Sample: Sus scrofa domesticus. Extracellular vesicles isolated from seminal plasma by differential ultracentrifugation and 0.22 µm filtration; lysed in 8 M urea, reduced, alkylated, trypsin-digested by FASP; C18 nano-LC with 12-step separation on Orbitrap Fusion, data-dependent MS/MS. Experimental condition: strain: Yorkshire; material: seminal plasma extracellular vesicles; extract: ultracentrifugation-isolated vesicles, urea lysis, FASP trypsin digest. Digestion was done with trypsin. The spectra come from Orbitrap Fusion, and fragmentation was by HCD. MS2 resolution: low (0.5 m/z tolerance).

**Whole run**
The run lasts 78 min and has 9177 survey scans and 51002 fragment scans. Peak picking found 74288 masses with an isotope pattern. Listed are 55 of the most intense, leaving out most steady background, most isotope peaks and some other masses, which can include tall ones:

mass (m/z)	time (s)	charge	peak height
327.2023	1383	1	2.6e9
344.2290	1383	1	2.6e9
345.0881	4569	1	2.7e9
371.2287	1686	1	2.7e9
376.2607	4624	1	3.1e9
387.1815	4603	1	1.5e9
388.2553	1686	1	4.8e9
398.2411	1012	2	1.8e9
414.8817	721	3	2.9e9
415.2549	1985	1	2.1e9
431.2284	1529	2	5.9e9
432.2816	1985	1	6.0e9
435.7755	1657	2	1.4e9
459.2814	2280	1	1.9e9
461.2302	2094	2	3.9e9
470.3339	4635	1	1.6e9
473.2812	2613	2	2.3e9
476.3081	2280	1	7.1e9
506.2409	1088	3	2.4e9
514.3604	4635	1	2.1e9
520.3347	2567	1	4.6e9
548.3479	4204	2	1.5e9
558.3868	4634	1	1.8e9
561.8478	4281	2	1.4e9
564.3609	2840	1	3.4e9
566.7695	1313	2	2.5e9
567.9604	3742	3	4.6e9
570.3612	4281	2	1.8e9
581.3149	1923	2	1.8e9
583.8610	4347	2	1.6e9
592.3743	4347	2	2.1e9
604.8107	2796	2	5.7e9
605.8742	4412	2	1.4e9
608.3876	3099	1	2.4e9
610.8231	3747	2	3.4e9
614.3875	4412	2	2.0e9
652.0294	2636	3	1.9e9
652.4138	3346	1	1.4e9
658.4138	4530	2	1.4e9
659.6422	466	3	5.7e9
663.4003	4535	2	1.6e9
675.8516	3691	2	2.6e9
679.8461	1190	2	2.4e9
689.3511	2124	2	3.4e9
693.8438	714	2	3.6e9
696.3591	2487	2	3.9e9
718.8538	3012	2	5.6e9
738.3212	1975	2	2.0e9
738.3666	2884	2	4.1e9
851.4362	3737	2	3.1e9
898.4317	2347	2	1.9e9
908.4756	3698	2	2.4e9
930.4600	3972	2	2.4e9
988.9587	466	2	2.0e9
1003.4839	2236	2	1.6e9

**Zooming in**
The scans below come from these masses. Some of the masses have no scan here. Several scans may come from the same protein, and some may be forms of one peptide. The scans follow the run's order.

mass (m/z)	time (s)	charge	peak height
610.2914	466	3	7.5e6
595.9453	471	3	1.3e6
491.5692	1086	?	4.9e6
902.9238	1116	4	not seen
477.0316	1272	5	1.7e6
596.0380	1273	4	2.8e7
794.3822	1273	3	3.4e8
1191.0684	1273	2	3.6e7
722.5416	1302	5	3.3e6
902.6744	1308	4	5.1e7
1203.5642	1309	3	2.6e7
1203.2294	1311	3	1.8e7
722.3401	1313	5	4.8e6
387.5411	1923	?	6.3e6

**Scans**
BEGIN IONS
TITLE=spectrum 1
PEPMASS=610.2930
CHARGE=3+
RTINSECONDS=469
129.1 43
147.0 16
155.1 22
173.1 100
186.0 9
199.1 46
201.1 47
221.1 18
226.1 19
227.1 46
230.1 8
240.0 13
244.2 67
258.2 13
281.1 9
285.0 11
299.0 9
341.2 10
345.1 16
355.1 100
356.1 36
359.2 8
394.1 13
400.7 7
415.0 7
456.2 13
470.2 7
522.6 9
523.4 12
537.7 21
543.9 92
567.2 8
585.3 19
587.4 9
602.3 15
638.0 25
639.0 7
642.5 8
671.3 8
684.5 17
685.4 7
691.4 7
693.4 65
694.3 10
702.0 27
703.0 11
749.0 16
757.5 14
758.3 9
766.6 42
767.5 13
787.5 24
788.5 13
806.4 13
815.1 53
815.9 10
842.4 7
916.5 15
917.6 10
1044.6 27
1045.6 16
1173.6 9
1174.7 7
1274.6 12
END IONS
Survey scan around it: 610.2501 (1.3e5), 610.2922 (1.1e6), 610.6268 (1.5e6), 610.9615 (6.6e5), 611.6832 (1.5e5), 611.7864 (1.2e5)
Possible sequences: {"AEPEQTEGAEGKQETPK": "confident"}
Source protein: Brain abundant membrane attached signal protein 1 (BASP1, A0A8D0PSH7)
Fragment ions: 147.0 y(1) | 244.2 y(2) | 345.1 y(3) | 602.3 y(5) | 787.5 y(7) | 394.1 y(7)++ | 916.5 y(8) | 1044.6 y(10) | 522.6 y(10)++ | 1173.6 y(11) | 587.4 y(11)++ | 1274.6 y(12) | 638.0 y(12)++ | 702.0 y(13)++ | 766.6 y(14)++ | 815.1 y(15)++ | 543.9 y(15)+++ | 201.1 b(2) | 842.4 b(8) | 129.1 y(1)-H2O | 226.1 y(2)-H2O | 227.1 y(2)-NH3 | 456.2 y(4)-H2O | 585.3 y(5)-NH3 | 173.1 a(2) | 788.5 y(7) isotope | 917.6 y(8) isotope | 1045.6 y(10) isotope | 1174.7 y(11) isotope

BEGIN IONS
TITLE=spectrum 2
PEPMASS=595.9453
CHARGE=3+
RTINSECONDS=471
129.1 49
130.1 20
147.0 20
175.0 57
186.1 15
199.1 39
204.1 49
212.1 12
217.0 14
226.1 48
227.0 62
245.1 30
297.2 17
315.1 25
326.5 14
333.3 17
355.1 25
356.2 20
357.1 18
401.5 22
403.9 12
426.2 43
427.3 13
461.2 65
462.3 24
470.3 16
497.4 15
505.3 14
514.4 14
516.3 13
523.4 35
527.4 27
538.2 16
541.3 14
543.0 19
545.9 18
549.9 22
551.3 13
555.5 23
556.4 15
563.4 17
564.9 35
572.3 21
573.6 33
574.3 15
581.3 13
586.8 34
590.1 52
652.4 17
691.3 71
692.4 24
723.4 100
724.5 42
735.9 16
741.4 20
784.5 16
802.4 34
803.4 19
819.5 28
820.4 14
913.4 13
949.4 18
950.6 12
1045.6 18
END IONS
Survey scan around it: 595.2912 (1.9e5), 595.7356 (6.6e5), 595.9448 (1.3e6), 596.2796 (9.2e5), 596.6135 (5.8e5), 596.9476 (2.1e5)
Possible sequences: {"EDAPKAEPEQTEGAEGK": "confident"}
Source protein: Brain abundant membrane attached signal protein 1 (BASP1, A0A8D0PSH7)
Fragment ions: 147.0 y(1) | 204.1 y(2) | 333.3 y(3) | 461.2 y(5) | 691.3 y(7) | 819.5 y(8) | 1045.6 y(10) | 523.4 y(10)++ | 735.9 y(14)++ | 245.1 b(2) | 541.3 b(5) | 741.4 b(7) | 129.1 y(1)-H2O | 186.1 y(2)-H2O | 227.0 b(2)-H2O | 723.4 b(7)-H2O | 949.4 b(9)-H2O | 217.0 a(2) | 462.3 y(5) isotope | 692.4 y(7) isotope | 724.5 b(7)-H2O isotope | 950.6 b(9)-H2O isotope

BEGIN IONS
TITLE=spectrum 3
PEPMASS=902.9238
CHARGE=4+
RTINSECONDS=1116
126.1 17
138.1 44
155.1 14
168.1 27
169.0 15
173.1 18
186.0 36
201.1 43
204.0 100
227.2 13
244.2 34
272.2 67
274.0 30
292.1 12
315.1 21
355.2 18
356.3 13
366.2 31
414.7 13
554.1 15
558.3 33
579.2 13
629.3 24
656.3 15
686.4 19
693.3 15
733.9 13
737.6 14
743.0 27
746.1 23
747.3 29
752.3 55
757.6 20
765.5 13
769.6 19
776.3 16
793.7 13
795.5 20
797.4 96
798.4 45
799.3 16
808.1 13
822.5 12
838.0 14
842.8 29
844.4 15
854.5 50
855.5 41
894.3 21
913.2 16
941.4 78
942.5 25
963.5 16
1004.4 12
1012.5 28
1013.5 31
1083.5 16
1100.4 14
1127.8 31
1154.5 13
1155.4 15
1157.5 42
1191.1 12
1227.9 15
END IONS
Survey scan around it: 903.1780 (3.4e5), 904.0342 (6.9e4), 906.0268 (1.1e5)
Possible sequences: {"AEPEQTEGAEGKQETPKDAEQEAAAASGPAAGGEAPK via the M+1 peak": "probable"}
Source protein: Brain abundant membrane attached signal protein 1 (BASP1, A0A8D0PSH7)
Fragment ions: 244.2 y(2) | 558.3 y(6) | 629.3 y(7) | 797.4 y(9) | 854.5 y(10) | 941.4 y(11) | 1012.5 y(12) | 1083.5 y(13) | 1154.5 y(14) | 1191.1 y(25)++ | 201.1 b(2) | 656.3 b(6) | 743.0 b(14)++ | 1127.8 b(21)++ | 752.3 b(21)+++ | 227.2 y(2)-NH3 | 173.1 a(2) | 315.1 y(3) or y(7)++ | 963.5 y(21)++ or b(18)++ | 798.4 y(9) isotope | 942.5 y(11) isotope

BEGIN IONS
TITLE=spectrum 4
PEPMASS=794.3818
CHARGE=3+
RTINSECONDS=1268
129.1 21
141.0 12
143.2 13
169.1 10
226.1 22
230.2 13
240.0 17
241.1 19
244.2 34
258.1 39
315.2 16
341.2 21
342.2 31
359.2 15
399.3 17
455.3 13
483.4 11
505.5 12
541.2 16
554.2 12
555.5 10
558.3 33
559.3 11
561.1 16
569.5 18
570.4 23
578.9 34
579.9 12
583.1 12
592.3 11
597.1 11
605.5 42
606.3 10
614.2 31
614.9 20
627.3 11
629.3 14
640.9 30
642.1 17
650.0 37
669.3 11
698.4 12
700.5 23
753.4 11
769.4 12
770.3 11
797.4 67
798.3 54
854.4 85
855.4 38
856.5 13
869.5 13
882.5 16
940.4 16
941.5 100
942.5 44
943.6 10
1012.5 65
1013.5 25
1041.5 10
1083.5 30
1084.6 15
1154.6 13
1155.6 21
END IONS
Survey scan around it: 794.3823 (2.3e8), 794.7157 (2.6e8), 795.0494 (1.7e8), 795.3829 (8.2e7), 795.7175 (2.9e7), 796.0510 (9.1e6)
Possible sequences: {"QETPKDAEQEAAAASGPAAGGEAPK": "confident"}
Source protein: Brain abundant membrane attached signal protein 1 (BASP1, A0A8D0PSH7)
Fragment ions: 244.2 y(2) | 315.2 y(3) | 558.3 y(6) | 629.3 y(7) | 700.5 y(8) | 797.4 y(9) | 399.3 y(9)++ | 854.4 y(10) | 941.5 y(11) | 1012.5 y(12) | 1083.5 y(13) | 1154.6 y(14) | 258.1 b(2) | 359.2 b(3) | 578.9 b(10)++ | 614.2 b(11)++ | 650.0 b(12)++ | 129.1 y(1)-H2O | 541.2 y(6)-NH3 | 341.2 b(3)-H2O | 640.9 b(12)-H2O++ | 230.2 a(2) | 559.3 y(6) isotope | 855.4 y(10) isotope | 942.5 y(11) isotope | 1013.5 y(12) isotope | 1084.6 y(13) isotope

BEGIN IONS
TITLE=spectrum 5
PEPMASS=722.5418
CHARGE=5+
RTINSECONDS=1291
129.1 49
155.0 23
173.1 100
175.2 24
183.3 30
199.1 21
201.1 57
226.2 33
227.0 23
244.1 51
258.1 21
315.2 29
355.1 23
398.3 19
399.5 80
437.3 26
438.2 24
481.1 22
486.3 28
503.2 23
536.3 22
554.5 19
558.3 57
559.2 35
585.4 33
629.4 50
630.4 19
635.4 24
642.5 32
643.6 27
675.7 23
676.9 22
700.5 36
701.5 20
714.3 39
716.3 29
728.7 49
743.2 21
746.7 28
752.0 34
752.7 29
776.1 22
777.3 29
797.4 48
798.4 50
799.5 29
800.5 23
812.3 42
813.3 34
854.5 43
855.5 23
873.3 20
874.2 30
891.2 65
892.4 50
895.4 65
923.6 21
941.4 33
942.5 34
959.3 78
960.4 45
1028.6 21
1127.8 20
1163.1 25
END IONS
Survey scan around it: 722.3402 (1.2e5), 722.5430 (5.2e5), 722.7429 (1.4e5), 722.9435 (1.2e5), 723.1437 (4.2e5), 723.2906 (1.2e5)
Possible sequences: {"AEPEQTEGAEGKQETPKDAEQEAAAASGPAAGGEAPK via the M+1 peak": "probable"}
Source protein: Brain abundant membrane attached signal protein 1 (BASP1, A0A8D0PSH7)
Fragment ions: 244.1 y(2) | 315.2 y(3) | 558.3 y(6) | 629.4 y(7) | 700.5 y(8) | 797.4 y(9) | 854.5 y(10) | 941.4 y(11) | 201.1 b(2) | 743.2 b(14)++ | 1127.8 b(21)++ | 129.1 y(1)-H2O | 226.2 y(2)-H2O | 173.1 a(2) | 752.0 y(24)+++ or b(21)+++ | 630.4 y(7) isotope | 701.5 y(8) isotope | 855.5 y(10) isotope

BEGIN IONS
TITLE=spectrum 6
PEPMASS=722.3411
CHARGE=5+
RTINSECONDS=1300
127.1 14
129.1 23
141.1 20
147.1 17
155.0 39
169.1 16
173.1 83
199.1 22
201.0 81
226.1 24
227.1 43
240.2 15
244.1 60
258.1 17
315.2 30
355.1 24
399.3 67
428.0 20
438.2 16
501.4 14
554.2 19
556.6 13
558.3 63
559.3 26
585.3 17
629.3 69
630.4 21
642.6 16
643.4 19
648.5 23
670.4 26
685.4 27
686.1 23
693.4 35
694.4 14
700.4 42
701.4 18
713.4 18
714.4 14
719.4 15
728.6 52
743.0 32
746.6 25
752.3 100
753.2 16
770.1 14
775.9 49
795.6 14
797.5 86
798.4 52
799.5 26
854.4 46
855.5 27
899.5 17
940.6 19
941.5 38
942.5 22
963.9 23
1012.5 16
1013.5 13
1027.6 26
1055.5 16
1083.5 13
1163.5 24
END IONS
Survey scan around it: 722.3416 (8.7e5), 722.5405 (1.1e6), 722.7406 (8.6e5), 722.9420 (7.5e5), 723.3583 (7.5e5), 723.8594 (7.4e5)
Against scan 4, the neutral mass is about 1226.55 Da heavier. Recurring here: that scan's y(7), y(8), y(9), y(9)++, y(10), y(11), y(12) and y(13).
Possible sequences: {"AEPEQTEGAEGKQETPKDAEQEAAAASGPAAGGEAPK": "confident"}
Source protein: Brain abundant membrane attached signal protein 1 (BASP1, A0A8D0PSH7)
Fragment ions: 147.1 y(1) | 244.1 y(2) | 315.2 y(3) | 501.4 y(5) | 558.3 y(6) | 629.3 y(7) | 700.4 y(8) | 797.5 y(9) | 399.3 y(9)++ | 854.4 y(10) | 941.5 y(11) | 1012.5 y(12) | 1083.5 y(13) | 201.0 b(2) | 743.0 b(14)++ | 752.3 b(21)+++ | 129.1 y(1)-H2O | 173.1 a(2) | 642.6 y(21)+++ or b(18)+++ | 899.5 y(20)++ or y(28)+++ | 963.9 y(21)++ or b(18)++ | 559.3 y(6) isotope | 630.4 y(7) isotope | 701.4 y(8) isotope | 798.4 y(9) isotope | 855.5 y(10) isotope | 942.5 y(11) isotope | 1013.5 y(12) isotope

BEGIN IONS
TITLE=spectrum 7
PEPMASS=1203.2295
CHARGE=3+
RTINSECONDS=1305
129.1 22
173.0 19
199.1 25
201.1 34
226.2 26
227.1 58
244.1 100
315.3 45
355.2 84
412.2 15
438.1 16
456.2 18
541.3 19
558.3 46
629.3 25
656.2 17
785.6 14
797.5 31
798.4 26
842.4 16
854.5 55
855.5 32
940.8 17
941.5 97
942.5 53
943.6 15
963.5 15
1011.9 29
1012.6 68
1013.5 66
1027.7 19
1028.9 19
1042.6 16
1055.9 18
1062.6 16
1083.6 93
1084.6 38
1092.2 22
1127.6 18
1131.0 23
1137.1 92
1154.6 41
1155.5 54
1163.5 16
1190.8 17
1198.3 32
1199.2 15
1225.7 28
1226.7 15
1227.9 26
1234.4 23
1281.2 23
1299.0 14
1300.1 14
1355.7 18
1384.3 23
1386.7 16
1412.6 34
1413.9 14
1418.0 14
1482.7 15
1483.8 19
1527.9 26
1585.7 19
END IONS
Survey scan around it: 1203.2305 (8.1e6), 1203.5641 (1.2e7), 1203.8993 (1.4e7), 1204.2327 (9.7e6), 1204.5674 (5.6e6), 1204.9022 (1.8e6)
The same neutral mass as scan 6, in a different charge state and at about the same time. Shared peaks include scan 6's y(3), y(6), y(7), y(9), y(10), y(11), y(12) and y(13).
Possible sequences: {"AEPEQTEGAEGKQETPKDAEQEAAAASGPAAGGEAPK": "confident"}
Source protein: Brain abundant membrane attached signal protein 1 (BASP1, A0A8D0PSH7)
Fragment ions: 244.1 y(2) | 315.3 y(3) | 558.3 y(6) | 629.3 y(7) | 797.5 y(9) | 854.5 y(10) | 941.5 y(11) | 1012.6 y(12) | 1083.6 y(13) | 1154.6 y(14) | 1225.7 y(15) | 1482.7 y(17) | 1062.6 y(23)++ | 1412.6 y(30)++ | 201.1 b(2) | 656.2 b(6) | 842.4 b(8) | 1355.7 b(13) | 1585.7 b(15) | 1227.9 b(23)++ | 1299.0 b(25)++ | 129.1 y(1)-H2O | 226.2 y(2)-H2O | 227.1 y(2)-NH3 | 541.3 y(6)-NH3 | 963.5 y(21)++ or b(18)++ | 855.5 y(10) isotope | 942.5 y(11) isotope | 1084.6 y(13) isotope | 1226.7 y(15) isotope

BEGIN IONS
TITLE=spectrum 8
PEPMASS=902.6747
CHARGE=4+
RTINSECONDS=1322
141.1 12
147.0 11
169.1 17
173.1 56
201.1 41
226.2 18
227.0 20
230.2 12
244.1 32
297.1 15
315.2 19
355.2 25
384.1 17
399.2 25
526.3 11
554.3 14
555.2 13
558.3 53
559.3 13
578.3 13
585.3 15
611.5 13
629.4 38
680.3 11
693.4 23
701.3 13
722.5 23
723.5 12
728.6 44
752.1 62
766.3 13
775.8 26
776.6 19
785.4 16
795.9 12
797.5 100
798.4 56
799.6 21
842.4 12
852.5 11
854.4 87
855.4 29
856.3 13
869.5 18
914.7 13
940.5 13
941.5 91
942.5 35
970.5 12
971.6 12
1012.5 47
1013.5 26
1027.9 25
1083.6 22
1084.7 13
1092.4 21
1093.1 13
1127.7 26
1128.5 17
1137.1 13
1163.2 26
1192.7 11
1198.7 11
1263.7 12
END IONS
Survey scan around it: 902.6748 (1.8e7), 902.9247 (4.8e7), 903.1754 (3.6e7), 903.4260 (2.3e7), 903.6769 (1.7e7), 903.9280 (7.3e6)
Same neutral mass as scan 6, in a different charge state and at about the same time. Shared peaks include that scan's y(3), y(6), y(7), y(9), y(10), y(11), y(12) and y(13).
Possible sequences: {"AEPEQTEGAEGKQETPKDAEQEAAAASGPAAGGEAPK": "probable"}
Source protein: Brain abundant membrane attached signal protein 1 (BASP1, A0A8D0PSH7)
Fragment ions: 147.0 y(1) | 244.1 y(2) | 315.2 y(3) | 558.3 y(6) | 629.4 y(7) | 797.5 y(9) | 854.4 y(10) | 941.5 y(11) | 1012.5 y(12) | 1083.6 y(13) | 201.1 b(2) | 785.4 b(7) | 842.4 b(8) | 1127.7 b(21)++ | 226.2 y(2)-H2O | 173.1 a(2) | 399.2 a(4) or y(9)++ | 752.1 b(21)+++ or y(24)+++ | 559.3 y(6) isotope | 798.4 y(9) isotope | 855.4 y(10) isotope | 942.5 y(11) isotope | 1013.5 y(12) isotope | 1084.7 y(13) isotope

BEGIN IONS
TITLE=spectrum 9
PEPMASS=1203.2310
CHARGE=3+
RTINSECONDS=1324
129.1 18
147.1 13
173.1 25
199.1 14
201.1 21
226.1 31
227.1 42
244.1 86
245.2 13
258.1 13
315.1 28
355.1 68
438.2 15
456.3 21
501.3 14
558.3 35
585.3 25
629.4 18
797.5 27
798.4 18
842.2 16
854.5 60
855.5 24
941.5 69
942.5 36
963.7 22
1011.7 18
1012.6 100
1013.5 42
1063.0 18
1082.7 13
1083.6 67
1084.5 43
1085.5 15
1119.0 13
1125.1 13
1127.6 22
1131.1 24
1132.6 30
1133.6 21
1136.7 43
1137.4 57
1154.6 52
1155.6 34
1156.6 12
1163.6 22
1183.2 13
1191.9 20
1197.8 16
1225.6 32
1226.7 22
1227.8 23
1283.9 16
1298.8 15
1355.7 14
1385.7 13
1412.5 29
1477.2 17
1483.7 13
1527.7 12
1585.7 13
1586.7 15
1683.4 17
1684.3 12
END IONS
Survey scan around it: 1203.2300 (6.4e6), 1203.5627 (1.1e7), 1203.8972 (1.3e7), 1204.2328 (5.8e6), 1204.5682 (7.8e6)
The same neutral mass as scan 8, at another charge and at about the same time. The peaks in common include that scan's y(2), y(6), y(7), y(9), y(10), y(11), y(12) and y(13).
Possible sequences: {"AEPEQTEGAEGKQETPKDAEQEAAAASGPAAGGEAPK": "confident"}
Source protein: Brain abundant membrane attached signal protein 1 (BASP1, A0A8D0PSH7)
Fragment ions: 147.1 y(1) | 244.1 y(2) | 501.3 y(5) | 558.3 y(6) | 629.4 y(7) | 797.5 y(9) | 854.5 y(10) | 941.5 y(11) | 1012.6 y(12) | 1083.6 y(13) | 1154.6 y(14) | 1225.6 y(15) | 1283.9 y(27)++ | 1412.5 y(30)++ | 1527.7 y(32)++ | 1136.7 y(35)+++ | 201.1 b(2) | 1355.7 b(13) | 1585.7 b(15) | 1191.9 b(22)++ | 1227.8 b(23)++ | 1298.8 b(25)++ | 129.1 y(1)-H2O | 226.1 y(2)-H2O | 1183.2 b(22)-H2O++ | 173.1 a(2) | 315.1 y(3) or y(7)++ | 842.2 y(19)++ or b(16)++ | 963.7 y(21)++ or b(18)++ | 798.4 y(9) isotope | 855.5 y(10) isotope | 942.5 y(11) isotope | 1013.5 y(12) isotope | 1084.5 y(13) isotope | 1155.6 y(14) isotope | 1226.7 y(15) isotope | 1586.7 b(15) isotope

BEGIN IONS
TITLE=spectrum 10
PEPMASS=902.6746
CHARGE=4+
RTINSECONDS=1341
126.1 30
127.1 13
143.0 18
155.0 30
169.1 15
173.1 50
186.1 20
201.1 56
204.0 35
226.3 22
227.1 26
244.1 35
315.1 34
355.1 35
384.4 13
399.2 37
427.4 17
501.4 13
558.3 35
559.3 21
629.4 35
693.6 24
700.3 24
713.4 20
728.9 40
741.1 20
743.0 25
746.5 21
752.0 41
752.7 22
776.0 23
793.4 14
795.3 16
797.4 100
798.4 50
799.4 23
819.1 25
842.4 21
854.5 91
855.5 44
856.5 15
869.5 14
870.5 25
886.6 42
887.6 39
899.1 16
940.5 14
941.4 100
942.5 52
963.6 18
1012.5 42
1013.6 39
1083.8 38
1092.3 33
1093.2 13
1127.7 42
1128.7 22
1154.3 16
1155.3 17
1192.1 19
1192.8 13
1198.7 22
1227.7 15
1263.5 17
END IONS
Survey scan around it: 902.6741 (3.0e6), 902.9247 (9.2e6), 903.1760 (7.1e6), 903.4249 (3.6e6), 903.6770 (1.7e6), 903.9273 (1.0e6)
The same neutral mass as scan 6, at another charge. Recurring here: scan 6's y(6), y(7), y(8), y(9), y(10), y(11), y(12) and y(13).
Possible sequences: {"AEPEQTEGAEGKQETPKDAEQEAAAASGPAAGGEAPK": "confident"}
Source protein: Brain abundant membrane attached signal protein 1 (BASP1, A0A8D0PSH7)
Fragment ions: 244.1 y(2) | 315.1 y(3) | 501.4 y(5) | 558.3 y(6) | 629.4 y(7) | 700.3 y(8) | 797.4 y(9) | 854.5 y(10) | 941.4 y(11) | 1012.5 y(12) | 1083.8 y(13) | 201.1 b(2) | 743.0 b(14)++ | 793.4 b(15)++ | 1192.1 b(22)++ | 795.3 b(22)+++ | 819.1 b(23)+++ | 1263.5 b(24)++ | 227.1 y(2)-NH3 | 173.1 a(2) | 399.2 y(9)++ or a(4) | 752.0 y(24)+++ or b(21)+++ | 963.6 y(21)++ or b(18)++ | 1227.7 b(23)++ or b(12) | 798.4 y(9) isotope | 855.5 y(10) isotope | 942.5 y(11) isotope

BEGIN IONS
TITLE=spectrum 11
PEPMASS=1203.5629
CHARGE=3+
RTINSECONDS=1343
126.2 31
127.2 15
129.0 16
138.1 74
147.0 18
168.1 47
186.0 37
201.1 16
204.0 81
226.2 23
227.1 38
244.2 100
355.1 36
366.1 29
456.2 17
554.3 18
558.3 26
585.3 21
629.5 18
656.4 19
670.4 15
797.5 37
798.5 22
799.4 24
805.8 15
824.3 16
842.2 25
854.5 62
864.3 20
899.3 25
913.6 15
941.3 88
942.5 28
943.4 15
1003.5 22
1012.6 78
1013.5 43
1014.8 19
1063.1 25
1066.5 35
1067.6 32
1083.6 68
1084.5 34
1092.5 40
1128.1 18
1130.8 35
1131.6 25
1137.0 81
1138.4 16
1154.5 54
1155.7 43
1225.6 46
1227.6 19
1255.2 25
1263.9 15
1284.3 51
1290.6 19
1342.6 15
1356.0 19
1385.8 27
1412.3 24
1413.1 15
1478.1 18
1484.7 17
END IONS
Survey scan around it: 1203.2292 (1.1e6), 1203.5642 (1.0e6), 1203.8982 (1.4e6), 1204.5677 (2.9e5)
Possible sequences: {"AEPEQTEGAEGKQETPKDAEQEAAAASGPAAGGEAPK via the M+1 peak": "probable"}
Source protein: Brain abundant membrane attached signal protein 1 (BASP1, A0A8D0PSH7)
Fragment ions: 147.0 y(1) | 244.2 y(2) | 558.3 y(6) | 629.5 y(7) | 797.5 y(9) | 854.5 y(10) | 941.3 y(11) | 1012.6 y(12) | 1083.6 y(13) | 1154.5 y(14) | 1225.6 y(15) | 1255.2 y(26)++ | 1412.3 y(30)++ | 201.1 b(2) | 656.4 b(6) | 1484.7 b(14) | 129.0 y(1)-H2O | 226.2 y(2)-H2O | 824.3 b(8)-H2O | 899.3 y(20)++ or y(28)+++ | 1227.6 b(12) or b(23)++ | 798.5 y(9) isotope | 942.5 y(11) isotope | 1013.5 y(12) isotope | 1084.5 y(13) isotope | 1155.7 y(14) isotope

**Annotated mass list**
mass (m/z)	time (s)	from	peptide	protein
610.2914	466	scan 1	AEPEQTEGAEGKQETPK	BASP1
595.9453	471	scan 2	EDAPKAEPEQTEGAEGK	BASP1
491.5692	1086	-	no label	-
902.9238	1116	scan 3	AEPEQTEGAEGKQETPKDAEQEAAAASGPAAGGEAPK via the M+1 peak	BASP1
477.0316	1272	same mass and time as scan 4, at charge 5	QETPKDAEQEAAAASGPAAGGEAPK	BASP1
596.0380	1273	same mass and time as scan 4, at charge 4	QETPKDAEQEAAAASGPAAGGEAPK	BASP1
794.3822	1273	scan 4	QETPKDAEQEAAAASGPAAGGEAPK	BASP1
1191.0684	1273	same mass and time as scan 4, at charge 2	QETPKDAEQEAAAASGPAAGGEAPK	BASP1
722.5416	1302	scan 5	AEPEQTEGAEGKQETPKDAEQEAAAASGPAAGGEAPK via the M+1 peak	BASP1
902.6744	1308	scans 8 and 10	AEPEQTEGAEGKQETPKDAEQEAAAASGPAAGGEAPK	BASP1
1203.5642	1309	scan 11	AEPEQTEGAEGKQETPKDAEQEAAAASGPAAGGEAPK via the M+1 peak	BASP1
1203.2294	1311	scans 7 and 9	AEPEQTEGAEGKQETPKDAEQEAAAASGPAAGGEAPK	BASP1
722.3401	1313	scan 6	AEPEQTEGAEGKQETPKDAEQEAAAASGPAAGGEAPK	BASP1
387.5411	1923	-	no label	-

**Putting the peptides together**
- Scans 1, 2, 3, 4, 5, 6, 7, 8, 9, 10 and 11: 4 peptides of Brain abundant membrane attached signal protein 1 (BASP1, A0A8D0PSH7). These scans cover residues 84-125 of its 228 residues.